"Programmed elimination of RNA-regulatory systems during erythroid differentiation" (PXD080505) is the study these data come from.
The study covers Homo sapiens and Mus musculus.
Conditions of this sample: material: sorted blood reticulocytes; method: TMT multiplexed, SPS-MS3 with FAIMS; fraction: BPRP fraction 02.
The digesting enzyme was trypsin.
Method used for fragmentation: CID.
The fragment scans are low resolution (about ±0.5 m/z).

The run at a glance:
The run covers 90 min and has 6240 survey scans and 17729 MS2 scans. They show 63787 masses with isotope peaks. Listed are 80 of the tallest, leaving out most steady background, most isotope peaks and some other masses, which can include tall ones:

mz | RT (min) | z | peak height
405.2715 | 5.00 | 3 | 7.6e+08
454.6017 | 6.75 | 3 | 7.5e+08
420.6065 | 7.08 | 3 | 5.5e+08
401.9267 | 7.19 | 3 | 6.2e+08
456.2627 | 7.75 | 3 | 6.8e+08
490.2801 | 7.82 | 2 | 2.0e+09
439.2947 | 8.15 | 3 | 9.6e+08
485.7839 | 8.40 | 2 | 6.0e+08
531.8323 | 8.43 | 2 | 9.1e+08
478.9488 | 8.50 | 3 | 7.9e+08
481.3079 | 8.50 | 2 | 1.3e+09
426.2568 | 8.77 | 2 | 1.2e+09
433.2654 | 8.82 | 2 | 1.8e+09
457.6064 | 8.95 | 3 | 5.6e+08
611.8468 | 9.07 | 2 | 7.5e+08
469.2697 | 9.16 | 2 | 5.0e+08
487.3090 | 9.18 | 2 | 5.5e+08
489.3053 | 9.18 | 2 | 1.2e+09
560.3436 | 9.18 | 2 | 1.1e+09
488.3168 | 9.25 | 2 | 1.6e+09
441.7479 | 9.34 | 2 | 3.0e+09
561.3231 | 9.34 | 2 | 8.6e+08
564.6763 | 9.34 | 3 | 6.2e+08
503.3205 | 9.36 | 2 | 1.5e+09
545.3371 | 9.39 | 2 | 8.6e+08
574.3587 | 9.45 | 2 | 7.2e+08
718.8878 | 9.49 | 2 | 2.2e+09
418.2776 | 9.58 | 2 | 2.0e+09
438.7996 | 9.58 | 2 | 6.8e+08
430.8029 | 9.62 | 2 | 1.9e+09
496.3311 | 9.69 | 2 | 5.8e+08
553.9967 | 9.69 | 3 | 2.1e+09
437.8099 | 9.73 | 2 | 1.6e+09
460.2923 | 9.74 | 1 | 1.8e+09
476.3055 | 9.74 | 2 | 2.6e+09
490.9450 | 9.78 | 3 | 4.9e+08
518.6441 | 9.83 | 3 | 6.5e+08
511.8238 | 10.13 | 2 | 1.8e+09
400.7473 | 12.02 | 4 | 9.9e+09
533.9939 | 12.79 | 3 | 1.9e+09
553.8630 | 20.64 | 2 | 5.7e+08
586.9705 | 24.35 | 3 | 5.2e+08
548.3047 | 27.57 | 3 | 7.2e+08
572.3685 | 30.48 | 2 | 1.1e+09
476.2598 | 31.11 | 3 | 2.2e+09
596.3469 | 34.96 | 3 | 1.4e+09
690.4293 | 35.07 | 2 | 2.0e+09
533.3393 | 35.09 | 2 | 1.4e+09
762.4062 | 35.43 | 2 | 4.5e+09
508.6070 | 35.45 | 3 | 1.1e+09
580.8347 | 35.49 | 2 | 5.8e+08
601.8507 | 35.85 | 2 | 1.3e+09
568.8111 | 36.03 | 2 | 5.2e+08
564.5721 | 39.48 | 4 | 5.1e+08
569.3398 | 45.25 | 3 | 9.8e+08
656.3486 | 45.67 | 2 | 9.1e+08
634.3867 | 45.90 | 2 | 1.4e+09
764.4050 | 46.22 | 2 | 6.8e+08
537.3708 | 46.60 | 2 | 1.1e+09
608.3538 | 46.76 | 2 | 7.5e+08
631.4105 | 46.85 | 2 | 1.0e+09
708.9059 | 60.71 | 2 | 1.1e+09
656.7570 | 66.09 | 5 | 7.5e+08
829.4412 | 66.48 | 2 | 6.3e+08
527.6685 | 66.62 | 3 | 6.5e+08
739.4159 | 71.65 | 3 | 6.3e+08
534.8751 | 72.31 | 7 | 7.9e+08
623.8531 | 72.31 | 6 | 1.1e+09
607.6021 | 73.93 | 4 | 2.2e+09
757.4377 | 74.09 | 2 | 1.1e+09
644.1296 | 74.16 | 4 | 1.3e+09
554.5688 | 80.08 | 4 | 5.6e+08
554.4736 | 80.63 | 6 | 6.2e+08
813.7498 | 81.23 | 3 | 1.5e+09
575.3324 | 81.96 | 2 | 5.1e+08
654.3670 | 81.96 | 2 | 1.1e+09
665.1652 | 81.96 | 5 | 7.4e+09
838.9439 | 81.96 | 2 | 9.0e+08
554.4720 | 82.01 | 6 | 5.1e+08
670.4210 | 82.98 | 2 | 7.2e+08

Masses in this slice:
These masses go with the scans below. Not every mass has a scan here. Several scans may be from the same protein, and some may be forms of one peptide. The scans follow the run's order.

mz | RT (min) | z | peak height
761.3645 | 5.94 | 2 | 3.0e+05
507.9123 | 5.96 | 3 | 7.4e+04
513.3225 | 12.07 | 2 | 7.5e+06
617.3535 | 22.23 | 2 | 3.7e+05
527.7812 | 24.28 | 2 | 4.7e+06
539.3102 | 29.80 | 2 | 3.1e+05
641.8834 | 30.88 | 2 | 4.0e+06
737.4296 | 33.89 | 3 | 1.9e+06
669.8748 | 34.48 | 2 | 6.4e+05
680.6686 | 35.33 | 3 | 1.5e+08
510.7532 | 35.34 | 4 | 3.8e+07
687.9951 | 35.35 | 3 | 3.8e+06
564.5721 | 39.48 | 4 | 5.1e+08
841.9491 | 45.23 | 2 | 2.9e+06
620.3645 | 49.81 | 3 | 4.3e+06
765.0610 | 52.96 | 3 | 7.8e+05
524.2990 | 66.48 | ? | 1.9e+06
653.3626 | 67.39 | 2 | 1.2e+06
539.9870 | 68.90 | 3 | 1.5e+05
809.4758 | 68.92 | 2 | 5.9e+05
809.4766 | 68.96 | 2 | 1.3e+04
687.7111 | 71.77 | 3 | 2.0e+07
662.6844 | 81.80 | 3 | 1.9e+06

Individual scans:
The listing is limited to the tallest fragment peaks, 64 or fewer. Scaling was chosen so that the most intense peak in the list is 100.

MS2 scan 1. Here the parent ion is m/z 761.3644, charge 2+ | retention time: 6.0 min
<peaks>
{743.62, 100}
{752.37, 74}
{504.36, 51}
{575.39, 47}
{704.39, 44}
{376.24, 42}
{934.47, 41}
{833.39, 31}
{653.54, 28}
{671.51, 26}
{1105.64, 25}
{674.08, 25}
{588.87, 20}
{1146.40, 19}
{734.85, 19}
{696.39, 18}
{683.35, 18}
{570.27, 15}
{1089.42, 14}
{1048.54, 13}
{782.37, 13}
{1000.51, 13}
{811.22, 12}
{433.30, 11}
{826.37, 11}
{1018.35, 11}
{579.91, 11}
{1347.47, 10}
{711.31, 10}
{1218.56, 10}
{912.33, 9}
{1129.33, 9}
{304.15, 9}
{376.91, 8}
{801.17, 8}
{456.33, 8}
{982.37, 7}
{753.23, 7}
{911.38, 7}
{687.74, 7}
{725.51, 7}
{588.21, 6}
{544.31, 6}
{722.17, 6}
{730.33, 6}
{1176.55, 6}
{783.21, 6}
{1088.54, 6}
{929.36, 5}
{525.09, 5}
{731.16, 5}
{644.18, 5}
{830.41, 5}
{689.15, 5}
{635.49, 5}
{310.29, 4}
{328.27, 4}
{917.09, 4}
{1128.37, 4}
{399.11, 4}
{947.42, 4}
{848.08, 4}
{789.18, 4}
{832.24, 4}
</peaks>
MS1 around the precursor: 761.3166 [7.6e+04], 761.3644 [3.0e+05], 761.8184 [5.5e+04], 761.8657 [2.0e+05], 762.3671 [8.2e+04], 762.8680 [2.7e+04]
Potential peptides:
1) ESEAGNTEEAQK(tmt) 99%
Protein: Protein FAM114A2 (Fam114a2, Q8VE88)
Identified fragments: 376.24 -> y1, 504.36 -> y2, 575.39 -> y3, 704.39 -> y4, 833.39 -> y5, 934.47 -> y6, 1048.54 -> y7, 1105.64 -> y8, 1176.55 -> y9, 588.87 -> y9^2, 653.54 -> y10^2, 588.21 -> b6, 689.15 -> b7, 947.42 -> b9, 1018.35 -> b10, 1146.40 -> b11, 1088.54 -> y8-NH3, 544.31 -> y8-H2O^2, 579.91 -> y9-H2O^2, 399.11 -> b4-H2O, 570.27 -> b6-H2O, 801.17 -> b8-NH3, 929.36 -> b9-H2O, 1128.37 -> b11-H2O, 1129.33 -> b11-NH3, 752.37 -> precursor-H2O^2

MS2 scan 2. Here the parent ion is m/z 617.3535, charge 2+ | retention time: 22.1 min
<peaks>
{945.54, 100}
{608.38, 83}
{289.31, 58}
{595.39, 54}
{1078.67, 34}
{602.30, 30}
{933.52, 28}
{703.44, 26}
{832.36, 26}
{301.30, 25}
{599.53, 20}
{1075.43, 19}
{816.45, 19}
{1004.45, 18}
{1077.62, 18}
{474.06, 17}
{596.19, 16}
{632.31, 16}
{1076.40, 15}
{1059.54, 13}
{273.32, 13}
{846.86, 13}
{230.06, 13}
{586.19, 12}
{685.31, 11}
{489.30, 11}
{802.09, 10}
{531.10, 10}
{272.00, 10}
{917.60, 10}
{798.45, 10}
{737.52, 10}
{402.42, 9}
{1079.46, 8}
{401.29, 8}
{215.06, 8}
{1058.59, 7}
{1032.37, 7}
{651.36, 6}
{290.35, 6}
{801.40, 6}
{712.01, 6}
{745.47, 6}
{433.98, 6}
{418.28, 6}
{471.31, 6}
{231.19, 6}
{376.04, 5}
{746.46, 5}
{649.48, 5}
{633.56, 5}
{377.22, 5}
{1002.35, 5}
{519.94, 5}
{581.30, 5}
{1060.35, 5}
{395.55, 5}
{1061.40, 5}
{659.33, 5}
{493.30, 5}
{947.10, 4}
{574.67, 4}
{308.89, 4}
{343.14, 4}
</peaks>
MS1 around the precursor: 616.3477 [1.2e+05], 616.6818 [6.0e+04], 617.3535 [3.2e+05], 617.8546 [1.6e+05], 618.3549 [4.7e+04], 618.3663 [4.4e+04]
Potential peptides:
1) (tmt)-ATSLTLEGGR 99%
Protein: Ubiquitin carboxyl-terminal hydrolase 32 (Usp32, F8VPZ3)
Identified fragments: 289.31 -> y3, 418.28 -> y4, 632.31 -> y6, 745.47 -> y7, 832.36 -> y8, 933.52 -> y9, 301.30 -> b1, 489.30 -> b3, 602.30 -> b4, 703.44 -> b5, 816.45 -> b6, 945.54 -> b7, 1059.54 -> b9, 215.06 -> y2-NH3, 471.31 -> b3-H2O, 685.31 -> b5-H2O, 798.45 -> b6-H2O, 273.32 -> a1, 608.38 -> precursor-H2O^2, 1060.35 -> b9 isotope

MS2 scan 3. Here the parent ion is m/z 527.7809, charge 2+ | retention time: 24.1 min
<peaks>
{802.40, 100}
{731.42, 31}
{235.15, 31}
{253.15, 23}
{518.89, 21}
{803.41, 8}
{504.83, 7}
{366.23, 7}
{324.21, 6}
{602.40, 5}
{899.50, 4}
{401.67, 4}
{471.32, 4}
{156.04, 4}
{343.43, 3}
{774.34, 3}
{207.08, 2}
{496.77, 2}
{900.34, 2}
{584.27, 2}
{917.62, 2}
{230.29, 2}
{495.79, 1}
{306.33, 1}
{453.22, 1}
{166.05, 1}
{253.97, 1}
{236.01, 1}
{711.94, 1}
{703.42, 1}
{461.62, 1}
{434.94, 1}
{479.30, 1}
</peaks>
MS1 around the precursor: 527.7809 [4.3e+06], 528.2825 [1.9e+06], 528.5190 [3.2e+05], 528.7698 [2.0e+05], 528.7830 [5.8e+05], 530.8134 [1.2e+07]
Potential peptides:
1) (tmt)-LQMEAPH 99%
Protein: Eukaryotic initiation factor 4A-I (Eif4a1, P60843)
Identified fragments: 156.04 -> y1, 253.15 -> y2, 324.21 -> y3, 343.43 -> b1, 471.32 -> b2, 602.40 -> b3, 731.42 -> b4, 802.40 -> b5, 899.50 -> b6, 235.15 -> y2-H2O, 518.89 -> precursor-H2O^2, 803.41 -> b5 isotope, 900.34 -> b6 isotope

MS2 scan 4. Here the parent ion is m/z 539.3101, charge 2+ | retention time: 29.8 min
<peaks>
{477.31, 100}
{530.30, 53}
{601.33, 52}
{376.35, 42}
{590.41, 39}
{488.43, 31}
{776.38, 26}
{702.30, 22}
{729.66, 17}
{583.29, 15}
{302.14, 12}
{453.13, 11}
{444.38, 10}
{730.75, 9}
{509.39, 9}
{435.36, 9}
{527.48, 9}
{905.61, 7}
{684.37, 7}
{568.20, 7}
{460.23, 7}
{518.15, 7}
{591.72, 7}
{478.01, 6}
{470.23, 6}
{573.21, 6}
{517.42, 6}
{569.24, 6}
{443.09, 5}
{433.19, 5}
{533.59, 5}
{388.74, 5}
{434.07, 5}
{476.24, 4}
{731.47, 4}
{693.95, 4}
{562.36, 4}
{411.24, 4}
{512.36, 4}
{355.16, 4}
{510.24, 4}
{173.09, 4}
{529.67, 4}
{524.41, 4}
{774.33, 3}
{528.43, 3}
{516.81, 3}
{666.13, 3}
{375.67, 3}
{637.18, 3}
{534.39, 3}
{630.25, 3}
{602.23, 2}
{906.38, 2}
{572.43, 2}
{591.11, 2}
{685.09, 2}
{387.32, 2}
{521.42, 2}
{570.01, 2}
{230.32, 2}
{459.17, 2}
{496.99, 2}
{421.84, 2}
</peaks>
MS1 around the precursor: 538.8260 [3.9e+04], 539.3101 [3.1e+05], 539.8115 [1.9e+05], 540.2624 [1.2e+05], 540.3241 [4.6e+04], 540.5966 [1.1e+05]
Potential peptides:
1) TAEWLTK(tmt) 98%
Protein: Trafficking protein particle complex subunit 10 (Trappc10, Q3TLI0)
Identified fragments: 376.35 -> y1, 477.31 -> y2, 590.41 -> y3, 776.38 -> y4, 905.61 -> y5, 453.13 -> y5^2, 173.09 -> b2, 302.14 -> b3, 488.43 -> b4, 601.33 -> b5, 702.30 -> b6, 572.43 -> y3-H2O, 444.38 -> y5-H2O^2, 470.23 -> b4-H2O, 583.29 -> b5-H2O, 684.37 -> b6-H2O, 530.30 -> precursor-H2O^2, 602.23 -> b5 isotope

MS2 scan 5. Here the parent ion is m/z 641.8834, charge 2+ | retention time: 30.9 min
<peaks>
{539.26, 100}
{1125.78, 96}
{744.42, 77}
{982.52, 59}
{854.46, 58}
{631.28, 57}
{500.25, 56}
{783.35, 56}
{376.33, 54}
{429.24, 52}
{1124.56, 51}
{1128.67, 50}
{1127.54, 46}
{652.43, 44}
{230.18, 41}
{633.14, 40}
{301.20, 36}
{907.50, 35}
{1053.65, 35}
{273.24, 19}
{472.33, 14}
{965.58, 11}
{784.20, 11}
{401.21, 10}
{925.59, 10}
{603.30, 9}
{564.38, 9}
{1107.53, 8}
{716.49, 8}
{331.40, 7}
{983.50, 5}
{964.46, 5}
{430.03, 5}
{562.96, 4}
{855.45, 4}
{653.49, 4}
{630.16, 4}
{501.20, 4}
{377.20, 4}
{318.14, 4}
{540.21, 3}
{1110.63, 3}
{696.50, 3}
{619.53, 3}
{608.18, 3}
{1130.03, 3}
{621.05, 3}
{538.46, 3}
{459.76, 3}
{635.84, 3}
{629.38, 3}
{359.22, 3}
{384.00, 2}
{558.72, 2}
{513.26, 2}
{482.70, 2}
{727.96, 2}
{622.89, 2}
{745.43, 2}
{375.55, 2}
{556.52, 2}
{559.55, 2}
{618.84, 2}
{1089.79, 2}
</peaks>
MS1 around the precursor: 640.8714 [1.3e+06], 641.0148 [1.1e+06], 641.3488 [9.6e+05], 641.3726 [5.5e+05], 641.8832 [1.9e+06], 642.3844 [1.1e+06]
Potential peptides:
1) (tmt)-AQAMIYK(tmt) 99%
Protein: HECT-type E3 ubiquitin transferase (Herc1, E9PZP8)
Identified fragments: 376.33 -> y1, 539.26 -> y2, 652.43 -> y3, 783.35 -> y4, 854.46 -> y5, 982.52 -> y6, 301.20 -> b1, 429.24 -> b2, 500.25 -> b3, 631.28 -> b4, 744.42 -> b5, 907.50 -> b6, 359.22 -> y1-NH3, 965.58 -> y6-NH3, 273.24 -> a1, 401.21 -> a2, 472.33 -> a3, 603.30 -> a4, 716.49 -> a5, 633.14 -> precursor-H2O^2, 377.20 -> y1 isotope, 501.20 -> b3 isotope, 540.21 -> y2 isotope, 653.49 -> y3 isotope, 745.43 -> b5 isotope, 784.20 -> y4 isotope, 855.45 -> y5 isotope, 983.50 -> y6 isotope

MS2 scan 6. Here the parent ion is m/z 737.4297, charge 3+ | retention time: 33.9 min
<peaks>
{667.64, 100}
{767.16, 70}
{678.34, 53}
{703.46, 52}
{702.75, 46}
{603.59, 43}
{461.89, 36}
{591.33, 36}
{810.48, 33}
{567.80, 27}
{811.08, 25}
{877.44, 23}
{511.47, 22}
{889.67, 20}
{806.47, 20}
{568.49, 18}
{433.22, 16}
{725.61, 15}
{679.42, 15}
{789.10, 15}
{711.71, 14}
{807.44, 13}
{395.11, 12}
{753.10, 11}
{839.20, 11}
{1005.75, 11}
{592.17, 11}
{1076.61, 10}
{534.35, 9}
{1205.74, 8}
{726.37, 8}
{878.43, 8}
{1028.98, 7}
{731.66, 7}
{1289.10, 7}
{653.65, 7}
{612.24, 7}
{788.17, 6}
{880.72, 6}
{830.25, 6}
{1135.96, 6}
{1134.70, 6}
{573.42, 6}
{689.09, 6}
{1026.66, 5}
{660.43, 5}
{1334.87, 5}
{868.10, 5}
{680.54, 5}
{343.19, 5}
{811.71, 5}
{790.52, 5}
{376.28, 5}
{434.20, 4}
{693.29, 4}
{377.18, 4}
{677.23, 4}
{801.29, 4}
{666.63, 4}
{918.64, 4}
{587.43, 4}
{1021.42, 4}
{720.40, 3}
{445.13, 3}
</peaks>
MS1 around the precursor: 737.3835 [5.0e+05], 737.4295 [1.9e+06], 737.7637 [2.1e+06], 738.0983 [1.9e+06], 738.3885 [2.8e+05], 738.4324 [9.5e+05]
Potential peptides:
1) (tmt)-K(tmt)GYDVIAQAQSGTGK(tmt) 99%
Protein: Eukaryotic initiation factor 4A-I (Eif4a1, P60843) (or a close relative)
Identified fragments: 376.28 -> y1, 433.22 -> y2, 534.35 -> y3, 591.33 -> y4, 678.34 -> y5, 806.47 -> y6, 877.44 -> y7, 1076.61 -> y9, 587.43 -> b1, 461.89 -> b4^2, 1021.42 -> b5, 511.47 -> b5^2, 1134.70 -> b6, 567.80 -> b6^2, 1205.74 -> b7, 603.59 -> b7^2, 667.64 -> b8^2, 767.16 -> b10^2, 810.48 -> b11^2, 839.20 -> b12^2, 889.67 -> b13^2, 660.43 -> y5-H2O, 790.52 -> b3-NH3, 702.75 -> b9^2 or y12^2, 434.20 -> y2 isotope, 592.17 -> y4 isotope, 679.42 -> y5 isotope, 878.43 -> y7 isotope

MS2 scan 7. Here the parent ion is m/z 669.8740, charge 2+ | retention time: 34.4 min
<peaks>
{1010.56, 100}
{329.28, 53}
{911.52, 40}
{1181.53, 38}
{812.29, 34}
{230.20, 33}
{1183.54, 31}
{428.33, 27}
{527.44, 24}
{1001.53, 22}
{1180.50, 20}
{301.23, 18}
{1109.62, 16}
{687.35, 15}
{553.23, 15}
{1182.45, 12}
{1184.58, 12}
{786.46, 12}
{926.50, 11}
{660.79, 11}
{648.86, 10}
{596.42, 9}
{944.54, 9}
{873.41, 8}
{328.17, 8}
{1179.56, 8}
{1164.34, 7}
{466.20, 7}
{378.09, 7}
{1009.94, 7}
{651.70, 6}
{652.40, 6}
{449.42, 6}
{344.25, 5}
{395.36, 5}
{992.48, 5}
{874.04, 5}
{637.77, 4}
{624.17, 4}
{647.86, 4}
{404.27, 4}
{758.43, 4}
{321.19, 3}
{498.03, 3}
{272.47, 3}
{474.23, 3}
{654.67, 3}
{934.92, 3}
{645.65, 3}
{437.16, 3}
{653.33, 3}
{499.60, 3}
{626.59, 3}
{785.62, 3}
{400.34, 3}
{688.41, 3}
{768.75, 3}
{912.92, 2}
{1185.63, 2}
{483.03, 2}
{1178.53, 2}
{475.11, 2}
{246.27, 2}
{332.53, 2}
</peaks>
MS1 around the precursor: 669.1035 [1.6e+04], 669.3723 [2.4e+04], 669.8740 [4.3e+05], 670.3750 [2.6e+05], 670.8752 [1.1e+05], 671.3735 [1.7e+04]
Potential peptides:
1) (tmt)-VVVC(cam)VSAGYR 99%
Protein: HECT-type E3 ubiquitin transferase (Herc1, E9PZP8)
Identified fragments: 466.20 -> y4, 553.23 -> y5, 652.40 -> y6, 812.29 -> y7, 911.52 -> y8, 1010.56 -> y9, 329.28 -> b1, 428.33 -> b2, 527.44 -> b3, 687.35 -> b4, 786.46 -> b5, 873.41 -> b6, 944.54 -> b7, 1001.53 -> b8, 321.19 -> y2-NH3, 378.09 -> y3-NH3, 992.48 -> y9-H2O, 926.50 -> b7-H2O, 301.23 -> a1, 400.34 -> a2, 758.43 -> a5, 660.79 -> precursor-H2O^2, 653.33 -> y6 isotope, 688.41 -> b4 isotope

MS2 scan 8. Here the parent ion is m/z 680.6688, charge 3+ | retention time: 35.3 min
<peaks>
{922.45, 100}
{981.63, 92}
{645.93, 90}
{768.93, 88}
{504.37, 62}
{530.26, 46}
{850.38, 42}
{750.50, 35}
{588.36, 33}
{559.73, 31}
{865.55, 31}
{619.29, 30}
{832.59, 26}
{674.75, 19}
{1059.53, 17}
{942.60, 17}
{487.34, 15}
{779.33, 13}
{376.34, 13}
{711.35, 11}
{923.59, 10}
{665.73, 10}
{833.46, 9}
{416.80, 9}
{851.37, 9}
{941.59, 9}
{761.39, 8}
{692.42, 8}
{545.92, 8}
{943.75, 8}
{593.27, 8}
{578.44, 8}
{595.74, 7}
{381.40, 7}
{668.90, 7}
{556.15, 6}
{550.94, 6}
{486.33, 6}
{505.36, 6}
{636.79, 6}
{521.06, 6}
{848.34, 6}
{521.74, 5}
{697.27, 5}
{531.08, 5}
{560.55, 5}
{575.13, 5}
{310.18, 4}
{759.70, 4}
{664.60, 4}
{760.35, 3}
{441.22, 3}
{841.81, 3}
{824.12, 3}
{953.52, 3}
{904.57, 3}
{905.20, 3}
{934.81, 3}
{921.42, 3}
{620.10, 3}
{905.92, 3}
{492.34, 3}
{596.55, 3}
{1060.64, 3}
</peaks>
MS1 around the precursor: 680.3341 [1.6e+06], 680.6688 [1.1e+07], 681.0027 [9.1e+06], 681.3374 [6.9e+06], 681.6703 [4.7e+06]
Potential peptides:
1) (tmt)-DFTVSAMHGDMDQK(tmt) 99%
Protein: Eukaryotic initiation factor 4A-I (Eif4a1, P60843)
Identified fragments: 376.34 -> y1, 504.37 -> y2, 619.29 -> y3, 750.50 -> y4, 865.55 -> y5, 922.45 -> y6, 1059.53 -> y7, 530.26 -> y7^2, 595.74 -> y8^2, 492.34 -> b2, 593.27 -> b3, 692.42 -> b4, 779.33 -> b5, 850.38 -> b6, 981.63 -> b7, 559.73 -> b8^2, 588.36 -> b9^2, 645.93 -> b10^2, 711.35 -> b11^2, 768.93 -> b12^2, 486.33 -> y2-H2O, 487.34 -> y2-NH3, 761.39 -> b5-H2O, 832.59 -> b6-H2O or b13^2, 505.36 -> y2 isotope, 620.10 -> y3 isotope, 851.37 -> b6 isotope, 923.59 -> y6 isotope, 1060.64 -> y7 isotope

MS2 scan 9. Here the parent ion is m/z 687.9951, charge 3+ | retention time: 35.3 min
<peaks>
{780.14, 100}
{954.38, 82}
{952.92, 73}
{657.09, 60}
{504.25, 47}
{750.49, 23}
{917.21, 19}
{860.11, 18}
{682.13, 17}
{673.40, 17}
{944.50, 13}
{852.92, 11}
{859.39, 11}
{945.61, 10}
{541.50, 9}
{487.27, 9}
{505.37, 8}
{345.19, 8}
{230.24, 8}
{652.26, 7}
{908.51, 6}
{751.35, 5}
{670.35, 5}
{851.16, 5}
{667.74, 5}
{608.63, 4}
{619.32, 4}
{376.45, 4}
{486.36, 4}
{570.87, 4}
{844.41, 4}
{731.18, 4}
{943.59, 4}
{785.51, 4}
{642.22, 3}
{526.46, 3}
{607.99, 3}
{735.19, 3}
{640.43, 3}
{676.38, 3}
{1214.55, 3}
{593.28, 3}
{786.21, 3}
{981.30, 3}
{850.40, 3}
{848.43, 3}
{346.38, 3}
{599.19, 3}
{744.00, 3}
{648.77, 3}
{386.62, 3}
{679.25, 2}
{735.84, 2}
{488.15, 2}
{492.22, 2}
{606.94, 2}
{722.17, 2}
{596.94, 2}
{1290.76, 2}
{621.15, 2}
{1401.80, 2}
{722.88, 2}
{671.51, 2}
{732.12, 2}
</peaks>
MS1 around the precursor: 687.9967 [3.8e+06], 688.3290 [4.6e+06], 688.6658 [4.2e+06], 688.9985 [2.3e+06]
Against scan 8, the neutral mass is about 21.98 Da heavier. Shared peaks include scan 8's b2, b3, y1, y2, y3 and y4. Moved by the same mass, divided by the ion's charge: scan 8's b10^2 to 657.09, b12^2 to 780.14, y6 to 944.50, y7^2 to 541.50, y8^2 to 606.94.
Potential peptides:
1) (tmt)-DFTVSAMHGDMDQK(tmt), carrying a sodium ion in place of a proton (+21.982 Da) at an undetermined site 90%
Protein: Eukaryotic initiation factor 4A-I (Eif4a1, P60843)
Identified fragments: 376.45 -> y1, 504.25 -> y2, 619.32 -> y3, 750.49 -> y4, 944.50 -> y6, 541.50 -> y7^2, 606.94 -> y8^2, 642.22 -> y9^2, 859.39 -> y13^2, 345.19 -> b1, 492.22 -> b2, 593.28 -> b3, 657.09 -> b10^2, 780.14 -> b12^2, 486.36 -> y2-H2O, 487.27 -> y2-NH3, 682.13 -> precursor-H2O^3, 488.15 -> y2-NH3 isotope, 505.37 -> y2 isotope, 751.35 -> y4 isotope

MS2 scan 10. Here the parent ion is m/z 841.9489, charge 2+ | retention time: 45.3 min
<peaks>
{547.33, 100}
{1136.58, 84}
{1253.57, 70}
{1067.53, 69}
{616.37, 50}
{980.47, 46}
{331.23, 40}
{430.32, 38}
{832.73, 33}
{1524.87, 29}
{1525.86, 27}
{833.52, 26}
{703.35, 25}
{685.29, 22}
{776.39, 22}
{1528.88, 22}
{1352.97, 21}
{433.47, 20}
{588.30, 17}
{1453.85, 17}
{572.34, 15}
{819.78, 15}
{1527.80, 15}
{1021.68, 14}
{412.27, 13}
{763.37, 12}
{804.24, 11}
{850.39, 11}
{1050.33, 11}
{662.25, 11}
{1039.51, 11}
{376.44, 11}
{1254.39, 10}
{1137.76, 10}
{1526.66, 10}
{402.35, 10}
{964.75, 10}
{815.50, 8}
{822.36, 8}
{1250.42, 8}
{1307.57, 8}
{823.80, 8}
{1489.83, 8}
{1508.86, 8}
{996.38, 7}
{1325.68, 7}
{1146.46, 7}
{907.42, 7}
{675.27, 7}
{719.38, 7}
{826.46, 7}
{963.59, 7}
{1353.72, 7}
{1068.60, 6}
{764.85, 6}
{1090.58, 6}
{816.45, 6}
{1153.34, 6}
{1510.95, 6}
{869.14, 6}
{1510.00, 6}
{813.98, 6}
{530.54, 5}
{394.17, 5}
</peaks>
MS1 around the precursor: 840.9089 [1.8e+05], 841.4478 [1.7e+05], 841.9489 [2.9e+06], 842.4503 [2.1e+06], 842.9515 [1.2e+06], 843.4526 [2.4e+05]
Potential peptides:
1) (tmt)-TVWSFGGGDNGK(tmt) 99%
Protein: HECT-type E3 ubiquitin transferase (Herc1, E9PZP8)
Identified fragments: 376.44 -> y1, 433.47 -> y2, 547.33 -> y3, 662.25 -> y4, 719.38 -> y5, 776.39 -> y6, 980.47 -> y8, 1067.53 -> y9, 1253.57 -> y10, 331.23 -> b1, 430.32 -> b2, 616.37 -> b3, 703.35 -> b4, 850.39 -> b5, 907.42 -> b6, 1021.68 -> b8, 1136.58 -> b9, 1307.57 -> b11, 815.50 -> y7-H2O, 963.59 -> y8-NH3, 412.27 -> b2-H2O, 685.29 -> b4-H2O, 402.35 -> a2, 588.30 -> a3, 675.27 -> a4, 832.73 -> precursor-H2O^2, 1068.60 -> y9 isotope, 1137.76 -> b9 isotope, 1254.39 -> y10 isotope

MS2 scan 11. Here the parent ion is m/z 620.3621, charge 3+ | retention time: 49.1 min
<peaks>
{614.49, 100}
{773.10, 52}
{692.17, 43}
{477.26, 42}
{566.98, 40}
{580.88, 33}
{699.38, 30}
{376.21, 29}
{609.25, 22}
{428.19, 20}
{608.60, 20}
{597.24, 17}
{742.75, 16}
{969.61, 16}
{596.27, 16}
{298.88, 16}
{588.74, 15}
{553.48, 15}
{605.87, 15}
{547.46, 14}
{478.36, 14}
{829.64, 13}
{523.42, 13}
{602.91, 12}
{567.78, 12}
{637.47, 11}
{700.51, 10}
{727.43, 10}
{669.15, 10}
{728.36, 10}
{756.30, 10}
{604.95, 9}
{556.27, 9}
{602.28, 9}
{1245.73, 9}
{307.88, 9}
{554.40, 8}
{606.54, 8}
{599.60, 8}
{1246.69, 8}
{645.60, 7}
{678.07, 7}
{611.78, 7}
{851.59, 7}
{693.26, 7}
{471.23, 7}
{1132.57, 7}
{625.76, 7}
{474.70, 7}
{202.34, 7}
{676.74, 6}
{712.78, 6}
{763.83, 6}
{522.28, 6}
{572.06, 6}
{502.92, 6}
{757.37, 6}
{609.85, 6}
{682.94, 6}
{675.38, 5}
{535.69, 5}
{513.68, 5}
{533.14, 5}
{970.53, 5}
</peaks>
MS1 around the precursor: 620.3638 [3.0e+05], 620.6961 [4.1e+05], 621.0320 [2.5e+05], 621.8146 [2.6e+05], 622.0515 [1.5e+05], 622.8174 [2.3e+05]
Potential peptides:
1) (tmt)-QILDGVNYLHTK(tmt) 99%
Protein: Death-associated protein kinase 2 (Dapk2, Q8VDF3)
Identified fragments: 376.21 -> y1, 477.26 -> y2, 307.88 -> y3^2, 727.43 -> y4, 502.92 -> y6^2, 580.88 -> y8^2, 471.23 -> b2, 699.38 -> b4, 756.30 -> b5, 428.19 -> b6^2, 969.61 -> b7, 1132.57 -> b8, 566.98 -> b8^2, 1245.73 -> b9, 692.17 -> b10^2, 596.27 -> y3-H2O, 597.24 -> y3-NH3, 682.94 -> b10-H2O^2, 556.27 -> a3, 478.36 -> y2 isotope, 700.51 -> b4 isotope, 757.37 -> b5 isotope, 970.53 -> b7 isotope, 1246.69 -> b9 isotope

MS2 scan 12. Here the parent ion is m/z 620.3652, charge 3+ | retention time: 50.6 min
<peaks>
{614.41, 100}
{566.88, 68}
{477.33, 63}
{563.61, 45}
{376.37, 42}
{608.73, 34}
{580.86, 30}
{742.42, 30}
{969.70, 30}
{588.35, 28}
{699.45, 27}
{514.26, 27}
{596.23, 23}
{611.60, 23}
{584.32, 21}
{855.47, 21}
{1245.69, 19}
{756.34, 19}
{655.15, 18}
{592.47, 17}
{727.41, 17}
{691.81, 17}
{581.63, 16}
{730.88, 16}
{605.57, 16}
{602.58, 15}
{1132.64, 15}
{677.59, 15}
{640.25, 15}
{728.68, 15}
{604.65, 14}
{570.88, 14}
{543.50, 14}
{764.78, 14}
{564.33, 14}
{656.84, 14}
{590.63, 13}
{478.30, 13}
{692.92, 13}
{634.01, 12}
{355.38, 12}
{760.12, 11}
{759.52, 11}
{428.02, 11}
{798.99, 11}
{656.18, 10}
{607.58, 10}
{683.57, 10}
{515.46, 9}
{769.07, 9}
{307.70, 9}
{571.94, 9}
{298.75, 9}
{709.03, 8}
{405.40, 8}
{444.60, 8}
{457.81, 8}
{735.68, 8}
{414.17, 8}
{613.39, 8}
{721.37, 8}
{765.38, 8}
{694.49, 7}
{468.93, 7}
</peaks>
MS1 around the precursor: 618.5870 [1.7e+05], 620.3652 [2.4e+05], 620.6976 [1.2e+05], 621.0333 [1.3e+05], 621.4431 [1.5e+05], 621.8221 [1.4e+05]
The same precursor as scan 11, but 2 min later. Recurring here: that scan's b8^2, b9, b10^2, y1, y2, y3^2, y4 and y8^2.
Potential peptides:
1) (tmt)-QILDGVNYLHTK(tmt) 99%
Protein: Death-associated protein kinase 2 (Dapk2, Q8VDF3)
Identified fragments: 376.37 -> y1, 477.33 -> y2, 614.41 -> y3, 307.70 -> y3^2, 727.41 -> y4, 580.86 -> y8^2, 584.32 -> b3, 699.45 -> b4, 855.47 -> b6, 969.70 -> b7, 1132.64 -> b8, 566.88 -> b8^2, 1245.69 -> b9, 691.81 -> b10^2, 742.42 -> b11^2, 543.50 -> y7-H2O^2, 478.30 -> y2 isotope

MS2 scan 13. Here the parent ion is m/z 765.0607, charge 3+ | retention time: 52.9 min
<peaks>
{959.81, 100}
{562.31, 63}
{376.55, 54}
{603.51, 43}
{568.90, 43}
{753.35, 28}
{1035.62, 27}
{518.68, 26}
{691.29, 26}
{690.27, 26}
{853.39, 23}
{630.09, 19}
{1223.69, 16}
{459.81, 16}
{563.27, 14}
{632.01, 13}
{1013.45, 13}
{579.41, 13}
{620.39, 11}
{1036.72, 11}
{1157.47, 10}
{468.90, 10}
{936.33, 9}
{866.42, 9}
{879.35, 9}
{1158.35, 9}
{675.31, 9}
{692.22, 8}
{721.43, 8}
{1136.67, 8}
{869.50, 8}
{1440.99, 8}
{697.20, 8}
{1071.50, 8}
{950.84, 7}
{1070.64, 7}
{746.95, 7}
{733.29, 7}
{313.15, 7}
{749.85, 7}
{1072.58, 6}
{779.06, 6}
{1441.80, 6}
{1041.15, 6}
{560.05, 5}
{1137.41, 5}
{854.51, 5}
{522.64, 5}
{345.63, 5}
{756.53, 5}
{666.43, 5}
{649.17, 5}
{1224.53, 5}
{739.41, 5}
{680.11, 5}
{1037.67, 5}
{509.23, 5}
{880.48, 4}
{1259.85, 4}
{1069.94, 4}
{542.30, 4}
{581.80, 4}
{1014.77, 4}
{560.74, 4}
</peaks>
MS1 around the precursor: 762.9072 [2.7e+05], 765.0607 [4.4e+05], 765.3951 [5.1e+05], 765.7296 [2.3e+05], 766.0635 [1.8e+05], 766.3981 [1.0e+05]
Potential peptides:
1) (tmt)-GYGLASTGVTSGC(cam)YQWK(tmt) 99%
Protein: HECT-type E3 ubiquitin transferase (Herc1, E9PZP8)
Identified fragments: 376.55 -> y1, 562.31 -> y2, 690.27 -> y3, 345.63 -> y3^2, 853.39 -> y4, 1013.45 -> y5, 1070.64 -> y6, 1157.47 -> y7, 579.41 -> y7^2, 630.09 -> y8^2, 620.39 -> b4, 691.29 -> b5, 879.35 -> b7, 936.33 -> b8, 468.90 -> b8^2, 1035.62 -> b9, 518.68 -> b9^2, 1136.67 -> b10, 568.90 -> b10^2, 1223.69 -> b11, 866.42 -> b15^2, 959.81 -> b16^2, 459.81 -> b8-H2O^2, 509.23 -> b9-H2O^2, 603.51 -> b11-H2O^2, 632.01 -> b12-H2O^2, 563.27 -> y2 isotope, 692.22 -> b5 isotope, 854.51 -> y4 isotope, 880.48 -> b7 isotope, 1036.72 -> b9 isotope, 1158.35 -> y7 isotope, 1224.53 -> b11 isotope

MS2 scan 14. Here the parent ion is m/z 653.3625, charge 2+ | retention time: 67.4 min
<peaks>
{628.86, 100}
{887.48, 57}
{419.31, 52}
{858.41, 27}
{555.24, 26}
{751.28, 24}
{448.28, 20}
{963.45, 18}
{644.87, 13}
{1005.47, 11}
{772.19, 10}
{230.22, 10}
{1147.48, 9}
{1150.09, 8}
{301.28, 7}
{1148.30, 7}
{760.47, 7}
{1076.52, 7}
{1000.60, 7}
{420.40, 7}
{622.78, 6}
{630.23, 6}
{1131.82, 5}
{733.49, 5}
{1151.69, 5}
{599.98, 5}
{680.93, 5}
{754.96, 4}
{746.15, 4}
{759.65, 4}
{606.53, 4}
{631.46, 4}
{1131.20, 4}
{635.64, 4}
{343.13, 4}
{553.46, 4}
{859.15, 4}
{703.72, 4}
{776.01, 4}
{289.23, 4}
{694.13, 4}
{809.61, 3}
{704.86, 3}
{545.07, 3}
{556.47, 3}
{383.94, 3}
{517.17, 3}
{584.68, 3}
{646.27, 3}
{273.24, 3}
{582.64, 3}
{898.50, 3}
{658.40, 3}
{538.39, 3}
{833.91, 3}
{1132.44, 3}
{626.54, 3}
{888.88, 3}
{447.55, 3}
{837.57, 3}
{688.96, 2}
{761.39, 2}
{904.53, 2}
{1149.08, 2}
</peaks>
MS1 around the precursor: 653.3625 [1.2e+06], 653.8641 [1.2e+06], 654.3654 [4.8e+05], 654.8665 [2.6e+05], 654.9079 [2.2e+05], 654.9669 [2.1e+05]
Potential peptides:
1) (tmt)-AFPLNDLMR 99%
Protein: Interferon-induced very large GTPase 1 (Gvin1, Q80SU7)
Identified fragments: 419.31 -> y3, 858.41 -> y7, 1005.47 -> y8, 301.28 -> b1, 448.28 -> b2, 658.40 -> b4, 772.19 -> b5, 887.48 -> b6, 1000.60 -> b7, 289.23 -> y2-NH3, 273.24 -> a1

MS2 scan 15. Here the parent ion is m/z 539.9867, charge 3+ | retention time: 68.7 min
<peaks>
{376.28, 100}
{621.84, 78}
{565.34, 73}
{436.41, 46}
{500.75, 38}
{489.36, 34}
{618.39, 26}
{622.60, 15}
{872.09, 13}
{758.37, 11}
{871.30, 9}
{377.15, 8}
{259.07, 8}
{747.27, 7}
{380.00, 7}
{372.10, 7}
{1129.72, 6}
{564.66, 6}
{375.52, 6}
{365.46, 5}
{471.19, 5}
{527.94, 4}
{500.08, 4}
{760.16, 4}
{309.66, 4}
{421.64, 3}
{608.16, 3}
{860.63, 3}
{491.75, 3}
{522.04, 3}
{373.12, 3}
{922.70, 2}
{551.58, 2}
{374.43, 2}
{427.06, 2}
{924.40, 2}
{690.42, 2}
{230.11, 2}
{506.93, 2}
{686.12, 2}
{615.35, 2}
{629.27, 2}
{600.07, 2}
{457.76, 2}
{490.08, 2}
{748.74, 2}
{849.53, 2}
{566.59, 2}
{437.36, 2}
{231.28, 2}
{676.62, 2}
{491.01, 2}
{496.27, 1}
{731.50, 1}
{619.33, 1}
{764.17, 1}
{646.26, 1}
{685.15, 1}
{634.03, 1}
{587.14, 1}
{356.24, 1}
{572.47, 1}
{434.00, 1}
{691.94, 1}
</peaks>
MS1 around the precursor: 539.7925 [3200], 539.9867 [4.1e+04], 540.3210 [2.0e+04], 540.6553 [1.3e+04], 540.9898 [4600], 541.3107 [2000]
Potential peptides:
1) (tmt)-SALQELEELK(tmt) 99%
Protein: Cell division cycle protein 27 homolog (Cdc27, A2A6Q5)
Identified fragments: 376.28 -> y1, 489.36 -> y2, 618.39 -> y3, 309.66 -> y3^2, 374.43 -> y4^2, 860.63 -> y5, 758.37 -> b5, 871.30 -> b6, 436.41 -> b6^2, 500.75 -> b7^2, 1129.72 -> b8, 565.34 -> b8^2, 621.84 -> b9^2, 491.75 -> b7-H2O^2, 377.15 -> y1 isotope, 619.33 -> y3 isotope

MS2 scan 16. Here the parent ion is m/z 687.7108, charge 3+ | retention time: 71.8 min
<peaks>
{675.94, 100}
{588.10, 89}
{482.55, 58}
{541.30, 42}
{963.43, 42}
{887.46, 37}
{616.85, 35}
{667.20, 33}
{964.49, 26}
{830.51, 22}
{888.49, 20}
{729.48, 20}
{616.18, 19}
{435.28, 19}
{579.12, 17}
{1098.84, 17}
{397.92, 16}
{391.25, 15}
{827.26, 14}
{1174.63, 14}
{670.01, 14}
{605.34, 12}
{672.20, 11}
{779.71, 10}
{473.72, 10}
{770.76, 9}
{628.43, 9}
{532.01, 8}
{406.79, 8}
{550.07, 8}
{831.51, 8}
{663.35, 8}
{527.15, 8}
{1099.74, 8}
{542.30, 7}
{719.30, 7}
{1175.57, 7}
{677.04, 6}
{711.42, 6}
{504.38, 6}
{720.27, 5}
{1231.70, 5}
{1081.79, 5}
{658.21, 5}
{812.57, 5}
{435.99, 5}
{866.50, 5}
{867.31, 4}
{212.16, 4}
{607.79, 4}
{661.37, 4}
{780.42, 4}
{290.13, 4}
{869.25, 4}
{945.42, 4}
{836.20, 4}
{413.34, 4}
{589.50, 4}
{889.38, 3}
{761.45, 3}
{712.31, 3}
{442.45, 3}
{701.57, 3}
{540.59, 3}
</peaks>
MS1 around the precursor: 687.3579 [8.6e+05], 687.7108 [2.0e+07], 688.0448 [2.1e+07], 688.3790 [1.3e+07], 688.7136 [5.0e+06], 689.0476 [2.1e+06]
Potential peptides:
1) (tmt)-VIVSTTGPNPFNTLTDR 99%
Protein: Alpha-adducin (Add1, Q9QYC0)
Identified fragments: 290.13 -> y2, 391.25 -> y3, 504.38 -> y4, 605.34 -> y5, 719.30 -> y6, 866.50 -> y7, 963.43 -> y8, 482.55 -> y8^2, 1174.63 -> y10, 588.10 -> y10^2, 1231.70 -> y11, 616.18 -> y11^2, 667.20 -> y12^2, 442.45 -> b2, 541.30 -> b3, 628.43 -> b4, 729.48 -> b5, 830.51 -> b6, 887.46 -> b7, 550.07 -> b9^2, 672.20 -> b11^2, 779.71 -> b13^2, 836.20 -> b14^2, 711.42 -> b5-H2O, 812.57 -> b6-H2O, 589.50 -> b10-H2O^2, 827.26 -> b14-H2O^2, 473.72 -> y8-NH3^2 or y8-H2O^2, 542.30 -> b3 isotope, 712.31 -> b5-H2O isotope, 831.51 -> b6 isotope, 888.49 -> b7 isotope, 964.49 -> y8 isotope, 1175.57 -> y10 isotope

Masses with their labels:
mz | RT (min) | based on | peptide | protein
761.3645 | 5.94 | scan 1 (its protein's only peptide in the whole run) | ESEAGNTEEAQK(tmt) | Fam114a2 (rests on one peptide)
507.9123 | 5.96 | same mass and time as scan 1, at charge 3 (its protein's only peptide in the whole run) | ESEAGNTEEAQK(tmt) | Fam114a2 (rests on one peptide)
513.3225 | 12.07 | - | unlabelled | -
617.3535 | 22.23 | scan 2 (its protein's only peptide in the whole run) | (tmt)-ATSLTLEGGR | Usp32 (rests on one peptide)
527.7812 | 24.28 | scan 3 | (tmt)-LQMEAPH | Eif4a1
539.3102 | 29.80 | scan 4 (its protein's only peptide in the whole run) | TAEWLTK(tmt) | Trappc10 (rests on one peptide)
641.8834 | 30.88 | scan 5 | (tmt)-AQAMIYK(tmt) | Herc1
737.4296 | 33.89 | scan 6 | (tmt)-K(tmt)GYDVIAQAQSGTGK(tmt) | Eif4a1 (or a close relative)
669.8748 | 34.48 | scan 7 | (tmt)-VVVC(cam)VSAGYR | Herc1
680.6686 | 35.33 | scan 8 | (tmt)-DFTVSAMHGDMDQK(tmt) | Eif4a1
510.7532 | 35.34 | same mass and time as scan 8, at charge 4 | (tmt)-DFTVSAMHGDMDQK(tmt) | Eif4a1
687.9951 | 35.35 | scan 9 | (tmt)-DFTVSAMHGDMDQK(tmt) + a sodium ion in place of a proton (+21.982 Da) (site open) | Eif4a1
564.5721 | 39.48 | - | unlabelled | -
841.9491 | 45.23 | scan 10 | (tmt)-TVWSFGGGDNGK(tmt) | Herc1
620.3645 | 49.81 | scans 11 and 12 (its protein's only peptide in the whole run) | (tmt)-QILDGVNYLHTK(tmt) | Dapk2 (rests on one peptide)
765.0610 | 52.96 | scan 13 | (tmt)-GYGLASTGVTSGC(cam)YQWK(tmt) | Herc1
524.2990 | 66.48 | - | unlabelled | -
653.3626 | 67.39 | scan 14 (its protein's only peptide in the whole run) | (tmt)-AFPLNDLMR | Gvin1 (rests on one peptide)
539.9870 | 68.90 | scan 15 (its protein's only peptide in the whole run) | (tmt)-SALQELEELK(tmt) | Cdc27 (rests on one peptide)
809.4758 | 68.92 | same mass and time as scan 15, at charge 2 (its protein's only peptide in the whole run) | (tmt)-SALQELEELK(tmt) | Cdc27 (rests on one peptide)
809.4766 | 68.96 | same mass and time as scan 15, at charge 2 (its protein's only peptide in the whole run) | (tmt)-SALQELEELK(tmt) | Cdc27 (rests on one peptide)
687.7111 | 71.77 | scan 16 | (tmt)-VIVSTTGPNPFNTLTDR | Add1
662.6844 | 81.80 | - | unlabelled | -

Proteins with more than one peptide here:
- Scans 3, 6, 8 and 9: 3 peptides of Eukaryotic initiation factor 4A-I (Eif4a1, P60843). These scans cover residues 68-82, 147-153 and 296-309 of its 406 residues. 1 of the peptides could also come from a close relative.
- Scans 5, 7, 10 and 13: 4 peptides of HECT-type E3 ubiquitin transferase (Herc1, E9PZP8). These scans cover residues 512-521, 582-593, 2057-2073 and 2590-2596 of its 4859 residues.